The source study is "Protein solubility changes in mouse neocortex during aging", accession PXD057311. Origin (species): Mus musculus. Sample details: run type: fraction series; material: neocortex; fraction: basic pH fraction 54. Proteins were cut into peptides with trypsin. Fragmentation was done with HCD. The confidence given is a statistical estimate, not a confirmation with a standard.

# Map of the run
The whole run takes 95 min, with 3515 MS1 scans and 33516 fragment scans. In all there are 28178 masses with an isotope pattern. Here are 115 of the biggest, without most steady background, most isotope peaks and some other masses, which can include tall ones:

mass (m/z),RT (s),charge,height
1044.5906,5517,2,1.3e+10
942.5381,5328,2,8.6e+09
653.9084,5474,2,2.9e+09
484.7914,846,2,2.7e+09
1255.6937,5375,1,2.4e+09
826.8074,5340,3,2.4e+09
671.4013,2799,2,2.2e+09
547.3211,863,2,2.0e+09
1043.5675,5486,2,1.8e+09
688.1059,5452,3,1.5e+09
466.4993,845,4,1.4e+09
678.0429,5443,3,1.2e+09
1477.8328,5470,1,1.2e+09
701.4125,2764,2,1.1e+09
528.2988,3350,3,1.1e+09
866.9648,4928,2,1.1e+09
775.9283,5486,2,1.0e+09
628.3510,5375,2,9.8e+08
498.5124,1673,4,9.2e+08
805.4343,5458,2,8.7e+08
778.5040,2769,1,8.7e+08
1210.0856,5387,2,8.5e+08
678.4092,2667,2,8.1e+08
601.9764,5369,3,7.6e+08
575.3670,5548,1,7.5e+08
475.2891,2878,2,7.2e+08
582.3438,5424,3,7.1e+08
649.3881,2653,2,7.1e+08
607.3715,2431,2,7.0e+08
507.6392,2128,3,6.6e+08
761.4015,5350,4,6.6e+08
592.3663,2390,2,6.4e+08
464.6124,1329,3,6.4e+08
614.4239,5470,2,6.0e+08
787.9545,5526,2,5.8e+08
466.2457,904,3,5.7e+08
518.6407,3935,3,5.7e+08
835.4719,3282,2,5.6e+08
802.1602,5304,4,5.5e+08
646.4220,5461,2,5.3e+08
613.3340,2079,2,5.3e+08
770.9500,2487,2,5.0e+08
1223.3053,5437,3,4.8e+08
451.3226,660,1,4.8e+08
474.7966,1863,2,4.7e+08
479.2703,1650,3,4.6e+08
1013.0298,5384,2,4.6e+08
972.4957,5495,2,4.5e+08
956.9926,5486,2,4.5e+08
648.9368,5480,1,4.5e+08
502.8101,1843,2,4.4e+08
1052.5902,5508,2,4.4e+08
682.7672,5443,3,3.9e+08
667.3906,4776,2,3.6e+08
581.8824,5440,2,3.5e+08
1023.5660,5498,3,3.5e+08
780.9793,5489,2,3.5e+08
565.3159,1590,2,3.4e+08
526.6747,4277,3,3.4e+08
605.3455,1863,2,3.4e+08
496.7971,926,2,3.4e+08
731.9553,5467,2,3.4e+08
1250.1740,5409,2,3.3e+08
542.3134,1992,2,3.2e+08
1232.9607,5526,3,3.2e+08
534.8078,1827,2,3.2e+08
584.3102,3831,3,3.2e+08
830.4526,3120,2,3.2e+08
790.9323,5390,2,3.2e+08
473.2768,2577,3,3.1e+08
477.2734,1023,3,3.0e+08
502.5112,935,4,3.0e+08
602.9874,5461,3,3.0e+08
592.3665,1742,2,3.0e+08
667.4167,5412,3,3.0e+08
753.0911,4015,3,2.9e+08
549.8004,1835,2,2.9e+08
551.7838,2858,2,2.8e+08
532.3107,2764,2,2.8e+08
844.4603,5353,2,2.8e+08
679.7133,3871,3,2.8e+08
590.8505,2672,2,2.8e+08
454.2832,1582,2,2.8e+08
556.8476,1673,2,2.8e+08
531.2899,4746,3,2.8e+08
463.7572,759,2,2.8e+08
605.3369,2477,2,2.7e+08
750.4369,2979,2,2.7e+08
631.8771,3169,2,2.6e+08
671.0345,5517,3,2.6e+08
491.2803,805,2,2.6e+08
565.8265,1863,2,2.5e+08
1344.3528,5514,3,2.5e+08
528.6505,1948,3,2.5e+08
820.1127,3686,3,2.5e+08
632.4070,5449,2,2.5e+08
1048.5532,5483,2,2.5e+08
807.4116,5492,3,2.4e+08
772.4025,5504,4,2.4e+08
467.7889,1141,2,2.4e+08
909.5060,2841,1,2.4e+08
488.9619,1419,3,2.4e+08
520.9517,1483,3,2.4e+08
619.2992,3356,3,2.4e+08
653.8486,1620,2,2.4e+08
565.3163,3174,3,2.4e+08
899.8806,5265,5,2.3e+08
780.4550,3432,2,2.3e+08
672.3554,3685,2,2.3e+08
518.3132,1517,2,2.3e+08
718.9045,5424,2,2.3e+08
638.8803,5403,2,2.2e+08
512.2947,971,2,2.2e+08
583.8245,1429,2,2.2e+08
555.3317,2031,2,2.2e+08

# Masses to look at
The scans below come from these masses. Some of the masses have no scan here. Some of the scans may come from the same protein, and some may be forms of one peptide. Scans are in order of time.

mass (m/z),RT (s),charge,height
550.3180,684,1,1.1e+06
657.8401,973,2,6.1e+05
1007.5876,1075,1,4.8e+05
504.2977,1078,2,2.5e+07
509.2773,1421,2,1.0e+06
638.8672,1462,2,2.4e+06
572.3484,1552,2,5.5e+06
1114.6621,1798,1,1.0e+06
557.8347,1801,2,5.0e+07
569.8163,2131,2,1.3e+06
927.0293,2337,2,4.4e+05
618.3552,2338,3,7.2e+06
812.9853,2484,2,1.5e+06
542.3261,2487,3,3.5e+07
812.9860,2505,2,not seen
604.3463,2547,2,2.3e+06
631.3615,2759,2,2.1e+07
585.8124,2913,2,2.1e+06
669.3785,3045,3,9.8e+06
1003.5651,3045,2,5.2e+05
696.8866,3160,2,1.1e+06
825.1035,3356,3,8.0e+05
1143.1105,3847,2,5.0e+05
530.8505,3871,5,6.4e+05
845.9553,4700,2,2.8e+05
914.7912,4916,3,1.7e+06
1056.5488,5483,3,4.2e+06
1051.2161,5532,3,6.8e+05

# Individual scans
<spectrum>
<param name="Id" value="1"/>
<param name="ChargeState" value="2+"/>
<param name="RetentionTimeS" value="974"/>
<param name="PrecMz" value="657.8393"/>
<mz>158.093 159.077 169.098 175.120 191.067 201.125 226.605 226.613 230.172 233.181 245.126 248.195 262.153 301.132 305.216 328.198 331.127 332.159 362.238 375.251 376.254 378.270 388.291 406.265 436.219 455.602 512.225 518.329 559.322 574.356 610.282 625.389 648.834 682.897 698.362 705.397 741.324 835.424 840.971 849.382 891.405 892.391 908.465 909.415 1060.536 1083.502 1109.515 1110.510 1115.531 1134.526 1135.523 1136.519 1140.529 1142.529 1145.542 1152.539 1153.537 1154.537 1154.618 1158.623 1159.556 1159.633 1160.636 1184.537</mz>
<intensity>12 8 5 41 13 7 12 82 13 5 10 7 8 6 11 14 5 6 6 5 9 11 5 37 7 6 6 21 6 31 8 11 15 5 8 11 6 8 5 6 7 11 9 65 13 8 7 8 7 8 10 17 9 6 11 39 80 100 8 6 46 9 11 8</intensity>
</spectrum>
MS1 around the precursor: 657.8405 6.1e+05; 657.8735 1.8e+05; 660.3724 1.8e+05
What each peak is:
* 158.093 = y1-NH3
* 175.120 = y1
* 245.126 = y2-NH3
* 262.153 = y2
* 305.216 = cleaved tag
* 332.159 = y3-NH3
* 378.270 = a1
* 406.265 = b1
* 436.219 = y4
* 574.356 = b3
* 610.282 = y6
* 648.834 = precursor-H2O(2+)
* 705.397 = b4
* 741.324 = y7
* 891.405 = y9-H2O
* 892.391 = y9-NH3
* 909.415 = y9
Match: (+304.21)-TPAMSSSSSR
Confidence in the match: confident

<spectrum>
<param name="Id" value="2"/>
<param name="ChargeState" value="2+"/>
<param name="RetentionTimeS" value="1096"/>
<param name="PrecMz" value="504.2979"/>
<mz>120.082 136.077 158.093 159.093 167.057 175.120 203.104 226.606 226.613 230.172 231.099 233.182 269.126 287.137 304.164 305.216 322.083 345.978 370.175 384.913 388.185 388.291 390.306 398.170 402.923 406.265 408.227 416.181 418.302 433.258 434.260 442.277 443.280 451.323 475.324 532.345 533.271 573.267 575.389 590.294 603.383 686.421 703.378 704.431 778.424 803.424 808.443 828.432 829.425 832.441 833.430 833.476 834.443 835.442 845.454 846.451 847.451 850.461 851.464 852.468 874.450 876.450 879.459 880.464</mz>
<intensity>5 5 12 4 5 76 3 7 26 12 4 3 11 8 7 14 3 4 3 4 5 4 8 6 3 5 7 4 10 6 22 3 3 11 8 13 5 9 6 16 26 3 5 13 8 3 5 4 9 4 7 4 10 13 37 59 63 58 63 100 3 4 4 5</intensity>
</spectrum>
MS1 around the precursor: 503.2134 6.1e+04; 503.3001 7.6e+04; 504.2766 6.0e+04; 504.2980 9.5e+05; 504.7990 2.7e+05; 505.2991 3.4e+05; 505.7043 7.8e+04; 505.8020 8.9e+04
What each peak is:
* 158.093 = y1-NH3
* 175.120 = y1
* 287.137 = y2-NH3
* 304.164 = y2
* 305.216 = cleaved tag
* 388.185 = y3-NH3
* 390.306 = a1
* 418.302 = b1
* 475.324 = b2
* 532.345 = b3
* 533.271 = y5
* 573.267 = y6-NH3
* 575.389 = a4
* 590.294 = y6
* 603.383 = b4
* 686.421 = b5-H2O
* 704.431 = b5
* 833.476 = b6
Match: (+304.21)-IGGATER
Confidence in the match: confident

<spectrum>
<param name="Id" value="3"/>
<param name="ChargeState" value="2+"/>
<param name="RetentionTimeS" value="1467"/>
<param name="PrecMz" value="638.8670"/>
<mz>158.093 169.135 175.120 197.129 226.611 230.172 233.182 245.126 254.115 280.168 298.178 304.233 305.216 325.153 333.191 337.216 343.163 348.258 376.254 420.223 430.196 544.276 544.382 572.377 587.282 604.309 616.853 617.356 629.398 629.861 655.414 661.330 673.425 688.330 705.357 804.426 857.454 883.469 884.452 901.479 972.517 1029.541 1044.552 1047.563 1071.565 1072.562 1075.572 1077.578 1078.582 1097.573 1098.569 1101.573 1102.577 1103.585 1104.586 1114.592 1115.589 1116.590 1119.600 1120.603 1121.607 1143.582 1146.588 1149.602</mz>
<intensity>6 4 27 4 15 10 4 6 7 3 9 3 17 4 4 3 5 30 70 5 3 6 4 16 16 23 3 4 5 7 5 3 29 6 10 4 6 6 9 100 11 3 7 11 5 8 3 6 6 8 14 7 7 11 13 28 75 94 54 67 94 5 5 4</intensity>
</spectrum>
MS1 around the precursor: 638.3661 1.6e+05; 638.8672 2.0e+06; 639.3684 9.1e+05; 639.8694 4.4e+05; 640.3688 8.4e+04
What each peak is:
* 158.093 = y1-NH3
* 175.120 = y1
* 245.126 = y2-NH3
* 280.168 = int(PVT-H2O)
* 298.178 = int(PVT)
* 305.216 = cleaved tag
* 333.191 = y3
* 343.163 = int(PSSA)
* 348.258 = a1
* 376.254 = b1
* 420.223 = y4
* 430.196 = int(PSSAS)
* 544.382 = a3
* 572.377 = b3
* 587.282 = y6-NH3
* 604.309 = y6
* 629.861 = precursor-H2O(2+)
* 655.414 = b4-H2O
* 673.425 = b4
* 688.330 = y7-NH3
* 705.357 = y7
* 804.426 = y8
* 883.469 = y9-H2O
* 884.452 = y9-NH3
* 901.479 = y9
Match: (+304.21)-APVTPSSASR
Confidence in the match: confident

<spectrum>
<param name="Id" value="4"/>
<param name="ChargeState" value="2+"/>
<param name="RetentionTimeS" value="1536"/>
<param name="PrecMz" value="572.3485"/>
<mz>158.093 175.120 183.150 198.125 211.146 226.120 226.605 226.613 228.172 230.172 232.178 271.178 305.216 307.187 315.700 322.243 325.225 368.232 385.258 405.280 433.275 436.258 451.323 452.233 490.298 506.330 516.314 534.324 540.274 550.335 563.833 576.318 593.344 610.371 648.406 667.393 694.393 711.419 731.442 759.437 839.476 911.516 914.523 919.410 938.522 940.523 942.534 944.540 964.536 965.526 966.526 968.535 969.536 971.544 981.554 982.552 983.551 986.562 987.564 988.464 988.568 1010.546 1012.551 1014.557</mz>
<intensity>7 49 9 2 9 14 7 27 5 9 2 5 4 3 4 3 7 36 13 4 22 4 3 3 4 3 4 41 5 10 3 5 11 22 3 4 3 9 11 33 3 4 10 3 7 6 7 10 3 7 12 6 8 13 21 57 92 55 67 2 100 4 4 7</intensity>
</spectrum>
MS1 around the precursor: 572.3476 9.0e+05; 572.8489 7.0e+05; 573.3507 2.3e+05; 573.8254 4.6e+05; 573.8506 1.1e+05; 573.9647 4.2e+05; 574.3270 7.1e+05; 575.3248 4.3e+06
What each peak is:
* 158.093 = y1-NH3
* 175.120 = y1
* 271.178 = y2-NH3
* 305.216 = cleaved tag
* 368.232 = y3-NH3
* 385.258 = y3
* 405.280 = a1
* 433.275 = b1
* 436.258 = int(PQPL)
* 506.330 = a2
* 516.314 = b2-H2O
* 534.324 = b2
* 563.833 = precursor-NH3(2+)
* 593.344 = y5-NH3
* 610.371 = y5
* 694.393 = y6-NH3
* 711.419 = y6
* 731.442 = a4
* 759.437 = b4
Match: (+304.21)-QTPQPLR
Confidence in the match: fairly confident

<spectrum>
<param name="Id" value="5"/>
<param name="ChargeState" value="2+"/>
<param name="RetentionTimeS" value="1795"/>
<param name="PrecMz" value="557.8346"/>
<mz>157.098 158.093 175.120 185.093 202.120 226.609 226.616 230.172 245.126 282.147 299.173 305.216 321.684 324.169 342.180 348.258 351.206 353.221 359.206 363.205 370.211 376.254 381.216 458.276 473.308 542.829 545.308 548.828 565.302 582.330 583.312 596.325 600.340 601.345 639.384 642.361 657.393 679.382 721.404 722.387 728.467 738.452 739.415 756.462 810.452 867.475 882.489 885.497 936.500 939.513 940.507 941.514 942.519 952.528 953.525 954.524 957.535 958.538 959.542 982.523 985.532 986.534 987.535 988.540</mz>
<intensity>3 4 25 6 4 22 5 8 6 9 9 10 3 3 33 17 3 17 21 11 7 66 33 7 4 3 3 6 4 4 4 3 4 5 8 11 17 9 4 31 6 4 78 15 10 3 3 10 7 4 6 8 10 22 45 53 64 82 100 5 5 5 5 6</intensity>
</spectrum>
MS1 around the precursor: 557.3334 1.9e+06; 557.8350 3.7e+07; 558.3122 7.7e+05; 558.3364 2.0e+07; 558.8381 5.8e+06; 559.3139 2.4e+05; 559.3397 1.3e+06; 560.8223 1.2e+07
What each peak is:
* 158.093 = y1-NH3
* 175.120 = y1
* 245.126 = y2-NH3
* 282.147 = int(PPS)
* 305.216 = cleaved tag
* 321.684 = y6(2+)
* 342.180 = y3-NH3
* 348.258 = a1
* 359.206 = y3
* 370.211 = y7(2+)
* 376.254 = b1
* 381.216 = int(PPSV)
* 458.276 = y4
* 473.308 = b2
* 545.308 = y5
* 548.828 = precursor-H2O(2+)
* 565.302 = int(PPSVPS)
* 639.384 = b4-H2O
* 642.361 = y6
* 657.393 = b4
* 721.404 = y7-H2O
* 722.387 = y7-NH3
* 728.467 = a5
* 738.452 = b5-H2O
* 739.415 = y7
* 756.462 = b5
Match: (+304.21)-APPSVPSR
Confidence in the match: confident

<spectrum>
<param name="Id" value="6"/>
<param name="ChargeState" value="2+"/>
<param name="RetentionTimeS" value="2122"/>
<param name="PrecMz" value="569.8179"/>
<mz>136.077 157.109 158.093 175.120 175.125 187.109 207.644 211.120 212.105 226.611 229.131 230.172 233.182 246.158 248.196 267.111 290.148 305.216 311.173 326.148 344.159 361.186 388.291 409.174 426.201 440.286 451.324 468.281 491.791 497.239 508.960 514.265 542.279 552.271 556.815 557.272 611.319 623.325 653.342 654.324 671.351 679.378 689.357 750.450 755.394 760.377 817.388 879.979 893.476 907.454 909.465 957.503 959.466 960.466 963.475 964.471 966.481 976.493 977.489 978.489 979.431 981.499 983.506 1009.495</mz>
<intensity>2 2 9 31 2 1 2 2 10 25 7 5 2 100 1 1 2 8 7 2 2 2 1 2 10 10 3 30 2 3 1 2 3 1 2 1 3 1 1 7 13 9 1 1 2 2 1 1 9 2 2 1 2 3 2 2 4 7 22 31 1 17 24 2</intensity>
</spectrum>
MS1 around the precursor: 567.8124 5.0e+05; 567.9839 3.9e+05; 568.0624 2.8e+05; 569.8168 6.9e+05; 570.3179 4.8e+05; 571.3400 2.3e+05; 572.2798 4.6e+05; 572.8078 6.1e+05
What each peak is:
* 136.077 = Y immonium
* 157.109 = y1-H2O
* 158.093 = y1-NH3
* 175.120 = y1
* 212.105 = int(PN)
* 229.131 = y2-NH3
* 246.158 = y2
* 305.216 = cleaved tag
* 311.173 = int(PNV)
* 344.159 = y3-NH3
* 361.186 = y3
* 426.201 = int(PNVD)
* 440.286 = a1
* 468.281 = b1
* 497.239 = int(PNVDA)
* 557.272 = y5-NH3
* 653.342 = y6-H2O
* 654.324 = y6-NH3
* 671.351 = y6
* 679.378 = b3
* 893.476 = b5
Match: (+304.21)-YPNVDAR
Confidence in the match: fairly confident

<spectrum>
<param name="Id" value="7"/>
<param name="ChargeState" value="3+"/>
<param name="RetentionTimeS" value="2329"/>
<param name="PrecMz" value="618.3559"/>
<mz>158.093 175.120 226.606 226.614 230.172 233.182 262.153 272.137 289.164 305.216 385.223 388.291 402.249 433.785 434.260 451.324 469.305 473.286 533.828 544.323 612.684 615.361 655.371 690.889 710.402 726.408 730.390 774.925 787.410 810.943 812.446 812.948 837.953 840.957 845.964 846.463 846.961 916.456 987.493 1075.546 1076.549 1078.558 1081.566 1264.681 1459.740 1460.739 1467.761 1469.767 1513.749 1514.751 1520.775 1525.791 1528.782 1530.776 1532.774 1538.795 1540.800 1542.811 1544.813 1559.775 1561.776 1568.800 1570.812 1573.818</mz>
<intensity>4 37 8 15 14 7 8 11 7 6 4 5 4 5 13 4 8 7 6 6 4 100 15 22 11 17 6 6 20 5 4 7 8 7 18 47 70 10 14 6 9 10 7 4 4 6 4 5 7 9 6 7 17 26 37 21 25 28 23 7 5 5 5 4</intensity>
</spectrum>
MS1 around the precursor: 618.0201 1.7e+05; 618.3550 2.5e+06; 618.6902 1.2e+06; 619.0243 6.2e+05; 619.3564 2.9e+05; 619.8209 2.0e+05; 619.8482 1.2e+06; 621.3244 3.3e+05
What each peak is:
* 158.093 = y1-NH3
* 175.120 = y1
* 272.137 = y2-NH3
* 289.164 = y2
* 305.216 = cleaved tag
* 385.223 = y3-NH3
* 402.249 = y3
* 433.785 = b2(2+)
* 434.260 = b1
* 469.305 = b3(2+)
* 473.286 = y4
* 533.828 = b4(2+)
* 544.323 = y5
* 612.684 = precursor-NH3(3+)
* 615.361 = y6
* 655.371 = b7(2+)
* 690.889 = b8(2+)
* 710.402 = y11(2+)
* 726.408 = b9(2+)
* 730.390 = y7
* 787.410 = y8
* 916.456 = y9
* 987.493 = y10
Match: (+304.21)-EK(+304.21)AEGDAAALNR
Confidence in the match: confident

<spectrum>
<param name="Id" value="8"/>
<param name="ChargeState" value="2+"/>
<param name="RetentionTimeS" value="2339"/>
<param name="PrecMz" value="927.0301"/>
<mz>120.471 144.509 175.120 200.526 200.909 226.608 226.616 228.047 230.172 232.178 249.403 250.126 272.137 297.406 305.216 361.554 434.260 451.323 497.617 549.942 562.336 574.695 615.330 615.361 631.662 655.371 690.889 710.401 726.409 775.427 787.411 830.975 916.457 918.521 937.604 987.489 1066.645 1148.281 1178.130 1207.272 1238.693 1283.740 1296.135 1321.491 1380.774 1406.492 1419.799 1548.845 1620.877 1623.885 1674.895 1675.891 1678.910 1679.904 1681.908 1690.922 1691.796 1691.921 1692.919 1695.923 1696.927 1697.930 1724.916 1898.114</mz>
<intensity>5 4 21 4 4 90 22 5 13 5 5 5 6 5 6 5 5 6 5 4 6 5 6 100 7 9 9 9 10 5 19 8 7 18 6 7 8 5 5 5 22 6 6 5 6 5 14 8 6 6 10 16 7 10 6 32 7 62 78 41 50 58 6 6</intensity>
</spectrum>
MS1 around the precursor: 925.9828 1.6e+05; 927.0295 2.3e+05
Same neutral mass as scan 7, in a different charge state and at about the same time. Recurring here: that scan's b8(2+), b9(2+), y1, y6, y8, y9, y10 and y11(2+).
What each peak is:
* 175.120 = y1
* 272.137 = y2-NH3
* 305.216 = cleaved tag
* 434.260 = b1
* 615.361 = y6
* 655.371 = b7(2+)
* 690.889 = b8(2+)
* 710.401 = y11(2+)
* 726.409 = b9(2+)
* 787.411 = y8
* 830.975 = b11-H2O(2+)
* 916.457 = y9
* 918.521 = precursor-NH3(2+)
* 937.604 = b3
* 987.489 = y10
* 1066.645 = b4
* 1238.693 = b6
* 1380.774 = b8
* 1419.799 = y11
Match: (+304.21)-EK(+304.21)AEGDAAALNR
Confidence in the match: confident

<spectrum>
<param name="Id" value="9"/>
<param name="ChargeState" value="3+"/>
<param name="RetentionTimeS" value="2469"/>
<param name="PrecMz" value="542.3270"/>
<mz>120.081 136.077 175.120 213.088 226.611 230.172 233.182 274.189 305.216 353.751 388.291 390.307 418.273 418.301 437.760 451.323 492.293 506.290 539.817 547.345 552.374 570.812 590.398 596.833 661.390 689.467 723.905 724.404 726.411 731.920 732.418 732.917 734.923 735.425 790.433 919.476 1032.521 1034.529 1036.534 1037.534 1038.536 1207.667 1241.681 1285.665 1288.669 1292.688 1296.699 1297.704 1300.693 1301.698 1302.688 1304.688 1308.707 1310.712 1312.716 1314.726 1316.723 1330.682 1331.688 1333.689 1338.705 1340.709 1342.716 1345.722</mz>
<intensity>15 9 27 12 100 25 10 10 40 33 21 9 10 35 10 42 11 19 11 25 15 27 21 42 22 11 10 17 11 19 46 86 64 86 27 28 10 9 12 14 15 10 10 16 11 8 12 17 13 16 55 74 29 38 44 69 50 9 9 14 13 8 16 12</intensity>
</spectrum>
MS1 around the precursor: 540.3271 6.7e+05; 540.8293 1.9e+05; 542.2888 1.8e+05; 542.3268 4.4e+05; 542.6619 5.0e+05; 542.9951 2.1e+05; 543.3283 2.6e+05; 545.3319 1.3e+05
What each peak is:
* 305.216 = cleaved tag
* 353.751 = y3(2+)
* 390.307 = a1
* 418.273 = y4(2+)
* 418.301 = b1
* 451.323 = y1
* 539.817 = y6(2+)
* 547.345 = b2
* 590.398 = y2-NH3
* 661.390 = b3
* 689.467 = y3-NH3
* 790.433 = b4
* 919.476 = b5
* 1207.667 = y7
Match: (+304.21)-IENEEVRK(+304.21)
Confidence in the match: confident

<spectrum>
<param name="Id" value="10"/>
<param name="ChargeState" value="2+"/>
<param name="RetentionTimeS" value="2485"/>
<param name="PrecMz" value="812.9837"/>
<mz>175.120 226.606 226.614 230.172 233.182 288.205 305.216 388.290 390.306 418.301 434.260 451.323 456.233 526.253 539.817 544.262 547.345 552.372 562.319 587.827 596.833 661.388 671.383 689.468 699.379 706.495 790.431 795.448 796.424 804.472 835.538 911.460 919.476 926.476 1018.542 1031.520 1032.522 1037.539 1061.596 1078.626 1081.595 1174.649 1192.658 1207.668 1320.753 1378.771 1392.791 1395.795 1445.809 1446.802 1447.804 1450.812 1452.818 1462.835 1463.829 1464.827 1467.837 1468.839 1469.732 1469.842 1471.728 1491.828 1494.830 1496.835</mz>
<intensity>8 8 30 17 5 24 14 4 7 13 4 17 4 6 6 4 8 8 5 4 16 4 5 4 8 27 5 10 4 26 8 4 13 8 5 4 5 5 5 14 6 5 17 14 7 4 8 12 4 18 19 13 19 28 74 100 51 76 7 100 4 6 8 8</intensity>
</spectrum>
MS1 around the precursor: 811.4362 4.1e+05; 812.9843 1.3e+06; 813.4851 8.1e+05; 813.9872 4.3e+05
The same neutral mass as scan 9, in a different charge state and at about the same time. Recurring here: that scan's b1, b2, b3, b4, b5, y1, y6(2+) and y7.
What each peak is:
* 305.216 = cleaved tag
* 390.306 = a1
* 418.301 = b1
* 451.323 = y1
* 539.817 = y6(2+)
* 547.345 = b2
* 587.827 = b7(2+)
* 661.388 = b3
* 689.468 = y3-NH3
* 706.495 = y3
* 790.431 = b4
* 804.472 = precursor-NH3(2+)
* 835.538 = y4
* 919.476 = b5
* 1018.542 = b6
* 1061.596 = y6-NH3
* 1078.626 = y6
* 1174.649 = b7
* 1207.668 = y7
Match: (+304.21)-IENEEVRK(+304.21)
Confidence in the match: confident

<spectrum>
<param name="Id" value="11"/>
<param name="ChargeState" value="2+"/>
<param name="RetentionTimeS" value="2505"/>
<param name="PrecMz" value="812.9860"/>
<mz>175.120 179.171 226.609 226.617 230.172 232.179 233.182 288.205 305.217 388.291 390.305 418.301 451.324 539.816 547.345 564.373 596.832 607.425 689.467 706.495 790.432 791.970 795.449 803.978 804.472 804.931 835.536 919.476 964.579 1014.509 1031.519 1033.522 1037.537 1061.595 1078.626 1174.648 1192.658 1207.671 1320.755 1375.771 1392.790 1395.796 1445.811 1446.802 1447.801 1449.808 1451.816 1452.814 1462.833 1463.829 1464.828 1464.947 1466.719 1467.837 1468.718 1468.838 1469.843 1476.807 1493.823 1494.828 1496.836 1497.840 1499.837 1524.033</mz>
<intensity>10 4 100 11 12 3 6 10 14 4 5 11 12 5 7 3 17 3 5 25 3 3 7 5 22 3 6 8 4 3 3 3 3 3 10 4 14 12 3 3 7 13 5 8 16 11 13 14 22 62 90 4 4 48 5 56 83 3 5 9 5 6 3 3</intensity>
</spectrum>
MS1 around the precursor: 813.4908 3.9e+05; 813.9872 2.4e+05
The same neutral mass as scan 9, at another charge. The peaks in common include scan 9's b1, b2, b4, b5, y1, y6(2+) and y7.
What each peak is:
* 305.217 = cleaved tag
* 390.305 = a1
* 418.301 = b1
* 451.324 = y1
* 539.816 = y6(2+)
* 547.345 = b2
* 607.425 = y2
* 689.467 = y3-NH3
* 706.495 = y3
* 790.432 = b4
* 803.978 = precursor-H2O(2+)
* 804.472 = precursor-NH3(2+)
* 835.536 = y4
* 919.476 = b5
* 964.579 = y5
* 1061.595 = y6-NH3
* 1078.626 = y6
* 1174.648 = b7
* 1207.671 = y7
Match: (+304.21)-IENEEVRK(+304.21)
Confidence in the match: confident

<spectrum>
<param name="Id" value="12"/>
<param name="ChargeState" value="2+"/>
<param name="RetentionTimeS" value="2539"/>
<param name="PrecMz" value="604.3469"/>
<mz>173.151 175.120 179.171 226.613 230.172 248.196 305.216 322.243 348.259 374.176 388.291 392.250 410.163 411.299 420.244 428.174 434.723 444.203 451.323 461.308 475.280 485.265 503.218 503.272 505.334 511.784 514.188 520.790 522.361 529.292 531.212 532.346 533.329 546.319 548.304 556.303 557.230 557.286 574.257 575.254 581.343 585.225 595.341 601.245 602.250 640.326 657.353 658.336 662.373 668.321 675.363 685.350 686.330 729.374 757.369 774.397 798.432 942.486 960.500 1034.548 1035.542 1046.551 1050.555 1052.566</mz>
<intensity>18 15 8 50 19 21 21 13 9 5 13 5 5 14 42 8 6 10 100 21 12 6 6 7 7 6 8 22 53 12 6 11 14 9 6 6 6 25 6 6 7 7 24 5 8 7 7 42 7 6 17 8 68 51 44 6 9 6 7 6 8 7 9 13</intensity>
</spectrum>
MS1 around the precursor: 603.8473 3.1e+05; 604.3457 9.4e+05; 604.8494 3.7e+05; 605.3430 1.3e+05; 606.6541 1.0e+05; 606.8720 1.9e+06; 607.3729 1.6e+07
What each peak is:
* 175.120 = y1
* 305.216 = cleaved tag
* 392.250 = a1
* 420.244 = b1
* 505.334 = a2
* 529.292 = y4-NH3
* 533.329 = b2
* 546.319 = y4
* 595.341 = precursor-H2O(2+)
* 657.353 = y5-H2O
* 658.336 = y5-NH3
* 662.373 = b3
* 675.363 = y5
Match: (+304.21)-DLESRQR
Confidence in the match: doubtful

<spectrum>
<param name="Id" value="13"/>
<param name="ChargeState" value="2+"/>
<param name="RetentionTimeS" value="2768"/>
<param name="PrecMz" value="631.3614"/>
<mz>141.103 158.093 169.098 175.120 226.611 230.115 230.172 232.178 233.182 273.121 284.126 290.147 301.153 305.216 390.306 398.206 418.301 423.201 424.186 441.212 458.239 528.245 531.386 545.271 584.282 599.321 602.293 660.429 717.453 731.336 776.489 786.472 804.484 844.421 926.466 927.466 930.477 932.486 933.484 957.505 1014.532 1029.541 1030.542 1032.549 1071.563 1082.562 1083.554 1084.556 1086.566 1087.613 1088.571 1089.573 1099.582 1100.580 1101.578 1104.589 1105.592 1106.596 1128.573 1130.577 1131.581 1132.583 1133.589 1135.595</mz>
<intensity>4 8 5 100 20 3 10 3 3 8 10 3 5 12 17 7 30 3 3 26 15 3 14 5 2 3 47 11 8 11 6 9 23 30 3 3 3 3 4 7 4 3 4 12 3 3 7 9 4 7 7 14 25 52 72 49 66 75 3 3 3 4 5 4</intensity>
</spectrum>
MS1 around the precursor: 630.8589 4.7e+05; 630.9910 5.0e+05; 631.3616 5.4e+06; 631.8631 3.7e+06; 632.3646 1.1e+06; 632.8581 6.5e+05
What each peak is:
* 141.103 = int(PA-CO)
* 158.093 = y1-NH3
* 169.098 = int(PA)
* 175.120 = y1
* 273.121 = y2-NH3
* 284.126 = int(PAD)
* 290.147 = y2
* 305.216 = cleaved tag
* 390.306 = a1
* 418.301 = b1
* 441.212 = y4-NH3
* 458.239 = y4
* 528.245 = y5-NH3
* 531.386 = b2
* 545.271 = y5
* 584.282 = y6-H2O
* 602.293 = y6
* 660.429 = b3
* 717.453 = b4
* 731.336 = y7
* 776.489 = a5
* 786.472 = b5-H2O
* 804.484 = b5
* 844.421 = y8
* 1087.613 = b8
Match: (+304.21)-IIEGSPADR
Confidence in the match: confident

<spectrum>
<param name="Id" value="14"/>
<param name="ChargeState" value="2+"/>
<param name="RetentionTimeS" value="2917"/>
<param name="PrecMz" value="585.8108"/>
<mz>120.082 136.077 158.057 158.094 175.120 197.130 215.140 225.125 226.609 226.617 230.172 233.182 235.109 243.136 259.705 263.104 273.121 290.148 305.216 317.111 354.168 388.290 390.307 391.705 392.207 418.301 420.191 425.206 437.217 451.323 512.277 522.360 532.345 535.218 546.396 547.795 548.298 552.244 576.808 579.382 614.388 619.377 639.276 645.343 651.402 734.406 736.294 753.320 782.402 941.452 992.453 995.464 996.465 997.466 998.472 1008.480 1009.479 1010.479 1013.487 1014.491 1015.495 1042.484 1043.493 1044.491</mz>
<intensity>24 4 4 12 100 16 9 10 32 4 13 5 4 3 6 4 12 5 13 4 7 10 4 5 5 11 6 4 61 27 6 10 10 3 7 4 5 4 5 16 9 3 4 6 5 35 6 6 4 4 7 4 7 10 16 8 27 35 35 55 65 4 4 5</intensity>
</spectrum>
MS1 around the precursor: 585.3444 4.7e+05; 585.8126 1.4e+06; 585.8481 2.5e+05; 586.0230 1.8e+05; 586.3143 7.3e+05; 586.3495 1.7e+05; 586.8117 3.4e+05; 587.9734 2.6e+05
What each peak is:
* 120.082 = F immonium
* 158.094 = y1-NH3
* 175.120 = y1
* 273.121 = y2-NH3
* 290.148 = y2
* 305.216 = cleaved tag
* 317.111 = int(NSD)
* 390.307 = a1
* 418.301 = b1
* 420.191 = y3-NH3
* 437.217 = y3
* 532.345 = b2
* 535.218 = y4-NH3
* 552.244 = y4
* 576.808 = precursor-H2O(2+)
* 619.377 = b3
* 639.276 = y5
* 734.406 = b4
* 736.294 = y6-NH3
* 753.320 = y6
Match: (+304.21)-LNSDFDR
Confidence in the match: confident

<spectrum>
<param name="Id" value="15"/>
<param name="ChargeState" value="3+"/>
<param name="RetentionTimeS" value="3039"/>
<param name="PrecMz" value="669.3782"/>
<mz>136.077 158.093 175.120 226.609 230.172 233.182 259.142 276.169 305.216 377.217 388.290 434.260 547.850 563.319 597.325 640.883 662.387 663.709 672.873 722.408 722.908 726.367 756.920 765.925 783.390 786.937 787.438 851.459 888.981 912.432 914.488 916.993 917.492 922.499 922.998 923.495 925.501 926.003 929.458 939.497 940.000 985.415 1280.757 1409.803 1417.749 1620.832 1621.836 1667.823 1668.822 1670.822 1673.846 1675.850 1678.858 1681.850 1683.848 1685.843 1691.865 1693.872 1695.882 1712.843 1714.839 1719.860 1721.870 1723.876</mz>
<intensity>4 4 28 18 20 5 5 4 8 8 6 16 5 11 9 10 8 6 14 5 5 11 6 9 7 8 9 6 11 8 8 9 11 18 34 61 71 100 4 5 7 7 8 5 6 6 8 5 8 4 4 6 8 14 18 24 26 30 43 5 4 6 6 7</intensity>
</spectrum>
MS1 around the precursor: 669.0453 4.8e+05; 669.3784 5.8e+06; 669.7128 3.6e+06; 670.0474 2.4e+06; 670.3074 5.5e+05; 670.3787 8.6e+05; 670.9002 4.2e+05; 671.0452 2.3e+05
What each peak is:
* 136.077 = Y immonium
* 158.093 = y1-NH3
* 175.120 = y1
* 259.142 = y2-NH3
* 276.169 = y2
* 305.216 = cleaved tag
* 377.217 = y3
* 434.260 = b1
* 547.850 = y7(2+)
* 563.319 = y5
* 597.325 = b2
* 640.883 = y9(2+)
* 662.387 = y6
* 663.709 = precursor-NH3(3+)
* 672.873 = b6(2+)
* 722.408 = b7(2+)
* 722.908 = b7(2+)+i
* 726.367 = b3
* 756.920 = b8-H2O(2+)
* 765.925 = b8(2+)
* 783.390 = b4
* 786.937 = y11(2+)
* 787.438 = y11(2+)+i
* 912.432 = b5
* 1280.757 = y9
* 1409.803 = y10
Match: (+304.21)-EYEGEK(+304.21)VSVTTR
Confidence in the match: confident

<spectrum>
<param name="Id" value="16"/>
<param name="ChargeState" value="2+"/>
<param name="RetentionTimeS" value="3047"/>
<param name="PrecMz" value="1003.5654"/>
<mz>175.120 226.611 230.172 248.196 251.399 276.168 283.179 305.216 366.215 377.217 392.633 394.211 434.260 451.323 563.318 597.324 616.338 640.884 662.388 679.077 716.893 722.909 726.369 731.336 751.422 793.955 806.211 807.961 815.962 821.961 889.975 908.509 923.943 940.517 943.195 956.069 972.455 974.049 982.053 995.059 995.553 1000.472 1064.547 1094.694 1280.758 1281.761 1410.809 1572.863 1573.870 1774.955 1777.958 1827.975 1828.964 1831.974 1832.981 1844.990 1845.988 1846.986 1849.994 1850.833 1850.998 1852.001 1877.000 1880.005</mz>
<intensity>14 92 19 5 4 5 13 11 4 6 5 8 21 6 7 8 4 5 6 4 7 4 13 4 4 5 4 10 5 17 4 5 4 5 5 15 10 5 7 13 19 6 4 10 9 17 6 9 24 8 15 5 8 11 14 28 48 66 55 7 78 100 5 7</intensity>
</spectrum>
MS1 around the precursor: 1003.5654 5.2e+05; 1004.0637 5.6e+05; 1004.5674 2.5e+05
Same neutral mass as scan 15, in a different charge state and at about the same time. Shared peaks include scan 15's b3, y1, y2, y3, y5, y6, y9 and y9(2+).
What each peak is:
* 175.120 = y1
* 276.168 = y2
* 305.216 = cleaved tag
* 377.217 = y3
* 434.260 = b1
* 563.318 = y5
* 597.324 = b2
* 640.884 = y9(2+)
* 662.388 = y6
* 726.369 = b3
* 995.059 = precursor-NH3(2+)
* 995.553 = precursor-NH3(2+)+i
* 1094.694 = y7
* 1280.758 = y9
* 1572.863 = y11
Match: (+304.21)-EYEGEK(+304.21)VSVTTR
Confidence in the match: fairly confident

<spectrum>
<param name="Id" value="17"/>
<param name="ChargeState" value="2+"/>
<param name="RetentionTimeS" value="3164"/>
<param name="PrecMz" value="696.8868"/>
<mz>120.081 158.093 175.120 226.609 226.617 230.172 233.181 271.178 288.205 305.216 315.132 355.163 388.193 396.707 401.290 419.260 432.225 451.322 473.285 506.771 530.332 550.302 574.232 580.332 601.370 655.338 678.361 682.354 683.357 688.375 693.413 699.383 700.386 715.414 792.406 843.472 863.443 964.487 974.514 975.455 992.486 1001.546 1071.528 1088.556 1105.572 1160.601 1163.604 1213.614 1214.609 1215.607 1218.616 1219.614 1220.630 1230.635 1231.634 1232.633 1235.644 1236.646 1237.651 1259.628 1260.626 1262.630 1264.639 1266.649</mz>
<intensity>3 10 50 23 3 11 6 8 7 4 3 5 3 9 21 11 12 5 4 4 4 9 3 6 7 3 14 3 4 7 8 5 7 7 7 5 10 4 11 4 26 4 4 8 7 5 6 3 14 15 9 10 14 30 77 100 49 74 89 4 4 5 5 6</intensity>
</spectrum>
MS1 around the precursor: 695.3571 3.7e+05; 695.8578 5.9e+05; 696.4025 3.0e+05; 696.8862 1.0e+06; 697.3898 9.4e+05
What each peak is:
* 158.093 = y1-NH3
* 175.120 = y1
* 271.178 = y2-NH3
* 288.205 = y2
* 305.216 = cleaved tag
* 315.132 = int(NAE)
* 401.290 = y3
* 419.260 = b1
* 530.332 = y4
* 550.302 = b2
* 601.370 = y5
* 678.361 = b3
* 688.375 = precursor-NH3(2+)
* 715.414 = y6
* 792.406 = b4
* 843.472 = y7
* 863.443 = b5
* 964.487 = a6
* 974.514 = y8
* 975.455 = b6-NH3
* 992.486 = b6
* 1105.572 = b7
Match: (+304.21)-NMQNAEIIR
Confidence in the match: confident
Looks chimeric with: (+304.21)-SSTIPEQLGR, charge 2, m/z 696.40; its peaks: y4 473.285, b3 580.332, b4 693.413, y6 699.383

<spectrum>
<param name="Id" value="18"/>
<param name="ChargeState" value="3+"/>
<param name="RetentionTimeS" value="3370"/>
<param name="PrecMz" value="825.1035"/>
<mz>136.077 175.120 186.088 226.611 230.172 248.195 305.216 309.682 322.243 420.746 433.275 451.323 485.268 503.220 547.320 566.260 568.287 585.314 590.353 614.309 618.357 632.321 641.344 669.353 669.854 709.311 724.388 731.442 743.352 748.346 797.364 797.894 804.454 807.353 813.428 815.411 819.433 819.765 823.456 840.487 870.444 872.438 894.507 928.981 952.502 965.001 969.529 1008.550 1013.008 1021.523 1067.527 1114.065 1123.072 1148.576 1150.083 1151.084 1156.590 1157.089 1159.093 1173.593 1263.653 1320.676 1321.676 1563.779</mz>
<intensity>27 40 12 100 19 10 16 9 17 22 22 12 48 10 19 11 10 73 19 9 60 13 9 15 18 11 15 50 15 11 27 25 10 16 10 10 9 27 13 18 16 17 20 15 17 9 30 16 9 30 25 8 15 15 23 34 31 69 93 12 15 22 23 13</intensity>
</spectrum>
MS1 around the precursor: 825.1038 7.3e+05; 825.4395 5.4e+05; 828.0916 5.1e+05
What each peak is:
* 136.077 = Y immonium
* 175.120 = y1
* 186.088 = int(NA)
* 305.216 = cleaved tag
* 420.746 = y7(2+)
* 433.275 = b1
* 485.268 = y8(2+)
* 547.320 = b2
* 568.287 = y5-NH3
* 585.314 = y5
* 618.357 = b3
* 669.353 = y12(2+)
* 669.854 = y12(2+)+i
* 724.388 = y6-NH3
* 731.442 = b4
* 819.433 = precursor-NH3(3+)
* 819.765 = precursor-NH3(3+)+i
* 823.456 = y7-NH3
* 840.487 = y7
* 894.507 = b5
* 952.502 = y8-NH3
* 969.529 = y8
* 1008.550 = b6
* 1067.527 = y9-NH3
* 1263.653 = y11-NH3
* 1320.676 = y12-NH3
* 1321.676 = y12-NH3+i
Match: (+304.21)-QNALYNQGPVDEVRPANQR
Confidence in the match: confident

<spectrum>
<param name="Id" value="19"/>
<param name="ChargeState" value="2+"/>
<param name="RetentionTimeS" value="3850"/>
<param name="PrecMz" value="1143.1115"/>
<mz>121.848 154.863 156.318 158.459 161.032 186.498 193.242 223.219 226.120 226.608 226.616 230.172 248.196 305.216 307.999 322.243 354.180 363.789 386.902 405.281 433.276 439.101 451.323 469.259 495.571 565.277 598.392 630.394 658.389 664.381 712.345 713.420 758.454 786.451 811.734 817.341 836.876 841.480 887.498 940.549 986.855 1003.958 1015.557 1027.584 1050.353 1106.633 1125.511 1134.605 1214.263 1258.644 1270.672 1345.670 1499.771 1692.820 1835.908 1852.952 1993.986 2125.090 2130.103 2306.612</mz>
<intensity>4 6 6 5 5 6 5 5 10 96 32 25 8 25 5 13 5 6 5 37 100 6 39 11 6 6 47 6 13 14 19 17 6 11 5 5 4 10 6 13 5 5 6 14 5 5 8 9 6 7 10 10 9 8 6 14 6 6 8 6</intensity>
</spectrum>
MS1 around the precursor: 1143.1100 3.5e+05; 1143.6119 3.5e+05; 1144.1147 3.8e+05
What each peak is:
* 226.120 = int(PQ)
* 305.216 = cleaved tag
* 354.180 = int(PQQ)
* 405.281 = a1
* 433.276 = b1
* 451.323 = y1
* 598.392 = y2
* 630.394 = a3
* 658.389 = b3
* 713.420 = y3
* 758.454 = a4
* 786.451 = b4
* 841.480 = y4
* 887.498 = b5
* 940.549 = y5
* 1015.557 = b6
* 1027.584 = y6
* 1134.605 = precursor-NH3(2+)
* 1258.644 = b8
* 1270.672 = y8
* 1345.670 = b9
* 1499.771 = y10
* 1835.908 = y13-NH3
* 1852.952 = y13
Match: (+304.21)-QPQQTQENSVQDFK(+304.21)
Confidence in the match: confident

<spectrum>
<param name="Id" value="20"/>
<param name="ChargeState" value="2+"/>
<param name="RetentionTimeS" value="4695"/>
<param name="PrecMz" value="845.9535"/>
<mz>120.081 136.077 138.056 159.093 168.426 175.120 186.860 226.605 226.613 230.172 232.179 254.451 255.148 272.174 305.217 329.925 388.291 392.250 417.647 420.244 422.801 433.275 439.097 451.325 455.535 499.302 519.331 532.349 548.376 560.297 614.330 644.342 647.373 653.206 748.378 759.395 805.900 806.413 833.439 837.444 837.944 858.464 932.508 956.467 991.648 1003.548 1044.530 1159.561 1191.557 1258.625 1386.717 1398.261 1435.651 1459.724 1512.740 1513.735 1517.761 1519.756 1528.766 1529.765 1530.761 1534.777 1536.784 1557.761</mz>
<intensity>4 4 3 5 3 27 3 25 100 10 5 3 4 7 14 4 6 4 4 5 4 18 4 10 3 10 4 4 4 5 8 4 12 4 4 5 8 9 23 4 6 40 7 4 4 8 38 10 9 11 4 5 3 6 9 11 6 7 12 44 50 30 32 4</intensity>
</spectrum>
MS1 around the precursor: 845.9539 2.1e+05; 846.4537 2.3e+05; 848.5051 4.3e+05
What each peak is:
* 159.093 = W immonium
* 175.120 = y1
* 305.217 = cleaved tag
* 433.275 = b1
* 532.349 = b2
* 560.297 = y4
* 647.373 = b3
* 759.395 = y6
* 833.439 = b5
* 837.444 = precursor-NH3(2+)
* 837.944 = precursor-NH3(2+)+i
* 858.464 = y7
* 932.508 = b6
* 956.467 = y8-NH3
* 1003.548 = b7
* 1044.530 = y9
* 1159.561 = y10
* 1258.625 = y11
Match: (+304.21)-QVDADVAQQWAR
Confidence in the match: confident

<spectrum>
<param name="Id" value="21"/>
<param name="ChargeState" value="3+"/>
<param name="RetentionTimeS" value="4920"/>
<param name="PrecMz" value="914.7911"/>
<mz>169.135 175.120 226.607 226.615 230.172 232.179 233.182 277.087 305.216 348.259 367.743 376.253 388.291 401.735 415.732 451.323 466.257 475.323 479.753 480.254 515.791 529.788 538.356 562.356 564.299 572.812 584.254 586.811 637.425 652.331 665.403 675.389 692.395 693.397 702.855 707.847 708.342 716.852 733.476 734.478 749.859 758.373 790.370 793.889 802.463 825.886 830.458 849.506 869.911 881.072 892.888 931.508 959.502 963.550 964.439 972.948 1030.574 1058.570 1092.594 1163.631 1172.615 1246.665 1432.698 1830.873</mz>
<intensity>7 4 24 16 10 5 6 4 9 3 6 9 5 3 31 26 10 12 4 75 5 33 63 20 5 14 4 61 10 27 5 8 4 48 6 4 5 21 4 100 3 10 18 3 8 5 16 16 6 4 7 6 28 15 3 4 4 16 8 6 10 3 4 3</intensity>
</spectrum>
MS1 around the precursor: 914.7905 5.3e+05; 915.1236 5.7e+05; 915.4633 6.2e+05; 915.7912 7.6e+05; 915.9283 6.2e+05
What each peak is:
* 277.087 = int(EM(+15.99))
* 305.216 = cleaved tag
* 348.259 = a1
* 367.743 = y4(2+)
* 376.253 = b1
* 415.732 = b5(2+)
* 451.323 = y1
* 475.323 = b2
* 480.254 = b6(2+)
* 529.788 = b7(2+)
* 538.356 = y2
* 562.356 = b3
* 586.811 = b8(2+)
* 637.425 = y3
* 652.331 = b9(2+)
* 665.403 = a4
* 675.389 = b4-H2O
* 693.397 = b4
* 707.847 = b10-H2O(2+)
* 708.342 = b10-NH3(2+)
* 716.852 = b10(2+)
* 734.478 = y4
* 790.370 = b11(2+)
* 802.463 = a5
* 825.886 = b12(2+)
* 830.458 = b5
* 849.506 = y5
* 931.508 = a6
* 959.502 = b6
* 963.550 = y6
* 1030.574 = a7
* 1058.570 = b7
* 1092.594 = y7
* 1163.631 = y8
* 1172.615 = b8
* 1246.665 = y9-CH4SO
* 1432.698 = b10
Match: (+304.21)-AVSMHEVNMEM(+15.99)AENDPVSK(+304.21)
Confidence in the match: confident

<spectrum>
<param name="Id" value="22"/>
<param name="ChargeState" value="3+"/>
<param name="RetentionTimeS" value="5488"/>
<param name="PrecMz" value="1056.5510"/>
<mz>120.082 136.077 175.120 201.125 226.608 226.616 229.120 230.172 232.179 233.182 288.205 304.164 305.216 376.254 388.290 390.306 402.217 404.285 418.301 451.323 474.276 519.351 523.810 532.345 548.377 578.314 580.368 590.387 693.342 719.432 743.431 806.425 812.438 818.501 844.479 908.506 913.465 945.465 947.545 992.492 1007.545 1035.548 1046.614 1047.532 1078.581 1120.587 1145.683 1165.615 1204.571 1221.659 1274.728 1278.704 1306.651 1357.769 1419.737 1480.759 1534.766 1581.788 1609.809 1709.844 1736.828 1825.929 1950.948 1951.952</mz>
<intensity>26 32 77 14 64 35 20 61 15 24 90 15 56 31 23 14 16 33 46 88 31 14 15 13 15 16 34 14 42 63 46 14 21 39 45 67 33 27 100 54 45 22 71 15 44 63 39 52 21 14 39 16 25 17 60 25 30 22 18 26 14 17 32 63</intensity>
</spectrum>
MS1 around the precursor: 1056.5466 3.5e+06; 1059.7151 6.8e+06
What each peak is:
* 136.077 = Y immonium
* 201.125 = int(IS)
* 229.120 = int(EV)
* 305.216 = cleaved tag
* 390.306 = a1
* 418.301 = b1
* 451.323 = y1
* 519.351 = b2
* 580.368 = y2
* 590.387 = b3
* 719.432 = b4
* 743.431 = y3
* 818.501 = b5
* 844.479 = y4
* 945.465 = b14(2+)
* 947.545 = b6
* 1007.545 = y5
* 1046.614 = b7
* 1078.581 = y6
* 1145.683 = b8
* 1165.615 = y7
* 1274.728 = b9
* 1278.704 = y8
* 1357.769 = b10-CH4SO
* 1480.759 = y10
* 1609.809 = y11
Match: (+304.21)-ITAEVEVVEM(+15.99)HESDISAYTYEK(+304.21)
Confidence in the match: fairly confident
Looks chimeric with: (+304.21)-VQSGSESVIQEYVDLR, charge 2, m/z 1057.07; its peaks: y1 175.120, y2 288.205, b2 532.345, y10 1221.659, y14 1581.788, y15 1709.844, b14 1825.929

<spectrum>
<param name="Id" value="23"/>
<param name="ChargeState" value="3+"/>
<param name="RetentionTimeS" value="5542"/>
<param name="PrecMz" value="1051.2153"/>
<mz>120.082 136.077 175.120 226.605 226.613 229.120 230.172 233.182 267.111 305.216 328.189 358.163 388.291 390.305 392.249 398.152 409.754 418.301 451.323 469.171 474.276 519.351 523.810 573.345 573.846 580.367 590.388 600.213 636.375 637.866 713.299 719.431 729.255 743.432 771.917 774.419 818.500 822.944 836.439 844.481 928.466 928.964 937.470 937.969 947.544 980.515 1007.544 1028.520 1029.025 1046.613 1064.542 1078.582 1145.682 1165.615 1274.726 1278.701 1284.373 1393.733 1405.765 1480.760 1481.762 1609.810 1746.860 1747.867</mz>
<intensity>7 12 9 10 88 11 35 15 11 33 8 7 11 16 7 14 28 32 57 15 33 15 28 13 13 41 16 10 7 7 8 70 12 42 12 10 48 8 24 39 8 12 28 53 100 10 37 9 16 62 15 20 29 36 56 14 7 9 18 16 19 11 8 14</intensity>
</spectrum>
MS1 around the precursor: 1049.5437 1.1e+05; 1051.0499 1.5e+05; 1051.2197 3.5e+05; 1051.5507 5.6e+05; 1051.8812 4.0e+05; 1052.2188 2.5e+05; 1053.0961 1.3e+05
Against scan 22, the neutral mass is about 16.01 Da lighter. Shared peaks include scan 22's y3, y4, y5, y6, y7, y8, y10 and y11. Moved by the same mass, divided by the ion's charge: that scan's b14(2+) to 937.470.
What each peak is:
* 136.077 = Y immonium
* 229.120 = int(EV)
* 267.111 = int(HE)
* 305.216 = cleaved tag
* 328.189 = int(VEV)
* 358.163 = int(EVE)
* 390.305 = a1
* 398.152 = int(EMH)
* 418.301 = b1
* 451.323 = y1
* 469.171 = int(HESD)
* 519.351 = b2
* 580.367 = y2
* 590.388 = b3
* 719.431 = b4
* 743.432 = y3
* 771.917 = b11(2+)
* 818.500 = b5
* 836.439 = b12(2+)
* 844.481 = y4
* 928.466 = b14-H2O(2+)
* 928.964 = b14-H2O(2+)+i
* 937.470 = b14(2+)
* 937.969 = b14(2+)+i
* 947.544 = b6
* 1007.544 = y5
* 1028.520 = b16-H2O(2+)
* 1029.025 = b16-H2O(2+)+i
* 1046.613 = b7
* 1078.582 = y6
* 1145.682 = b8
* 1165.615 = y7
* 1274.726 = b9
* 1278.701 = y8
* 1393.733 = y9
* 1405.765 = b10
* 1480.760 = y10
* 1481.762 = y10+i
* 1609.810 = y11
* 1746.860 = y12
* 1747.867 = y12+i
Match: (+304.21)-ITAEVEVVEMHESDISAYTYEK(+304.21)
Confidence in the match: confident

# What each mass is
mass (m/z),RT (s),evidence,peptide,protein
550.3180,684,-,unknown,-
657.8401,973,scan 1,(+304.21)-TPAMSSSSSR,Tfe3
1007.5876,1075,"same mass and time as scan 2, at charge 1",(+304.21)-IGGATER,Fh
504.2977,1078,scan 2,(+304.21)-IGGATER,Fh
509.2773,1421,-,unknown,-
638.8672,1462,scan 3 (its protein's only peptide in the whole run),(+304.21)-APVTPSSASR,Dip2c (rests on one peptide)
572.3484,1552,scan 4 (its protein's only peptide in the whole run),(+304.21)-QTPQPLR,Arhgap21 (rests on one peptide)
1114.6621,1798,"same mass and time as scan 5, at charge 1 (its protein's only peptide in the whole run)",(+304.21)-APPSVPSR,Dnm3 (rests on one peptide)
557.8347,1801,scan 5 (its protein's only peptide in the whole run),(+304.21)-APPSVPSR,Dnm3 (rests on one peptide)
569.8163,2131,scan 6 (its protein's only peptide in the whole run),(+304.21)-YPNVDAR,Ugcg (rests on one peptide)
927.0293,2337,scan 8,(+304.21)-EK(+304.21)AEGDAAALNR,Tpm4
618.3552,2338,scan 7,(+304.21)-EK(+304.21)AEGDAAALNR,Tpm4
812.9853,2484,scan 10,(+304.21)-IENEEVRK(+304.21),Srgap3
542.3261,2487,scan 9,(+304.21)-IENEEVRK(+304.21),Srgap3
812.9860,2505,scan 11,(+304.21)-IENEEVRK(+304.21),Srgap3
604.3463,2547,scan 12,(+304.21)-DLESRQR (only a guess),"Tfe3, if the peptide is right"
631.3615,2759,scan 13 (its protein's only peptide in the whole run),(+304.21)-IIEGSPADR,Magi1 (rests on one peptide)
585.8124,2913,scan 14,(+304.21)-LNSDFDR,Me1
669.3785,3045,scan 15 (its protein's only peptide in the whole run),(+304.21)-EYEGEK(+304.21)VSVTTR,Lactb (rests on one peptide)
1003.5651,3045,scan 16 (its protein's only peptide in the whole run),(+304.21)-EYEGEK(+304.21)VSVTTR,Lactb (rests on one peptide)
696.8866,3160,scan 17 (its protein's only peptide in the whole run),(+304.21)-NMQNAEIIR,Stag1 (rests on one peptide)
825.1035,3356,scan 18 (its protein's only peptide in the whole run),(+304.21)-QNALYNQGPVDEVRPANQR,Fgd6 (rests on one peptide)
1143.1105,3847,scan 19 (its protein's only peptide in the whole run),(+304.21)-QPQQTQENSVQDFK(+304.21),Usp33 (rests on one peptide)
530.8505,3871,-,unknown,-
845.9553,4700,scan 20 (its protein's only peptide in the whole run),(+304.21)-QVDADVAQQWAR,Nkiras1 (rests on one peptide)
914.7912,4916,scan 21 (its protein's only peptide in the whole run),(+304.21)-AVSMHEVNMEM(+15.99)AENDPVSK(+304.21),Slc8a1 (rests on one peptide)
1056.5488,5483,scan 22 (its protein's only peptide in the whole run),(+304.21)-ITAEVEVVEM(+15.99)HESDISAYTYEK(+304.21),Slc12a5 (rests on one peptide)
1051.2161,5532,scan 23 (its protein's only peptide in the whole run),(+304.21)-ITAEVEVVEMHESDISAYTYEK(+304.21),Slc12a5 (rests on one peptide)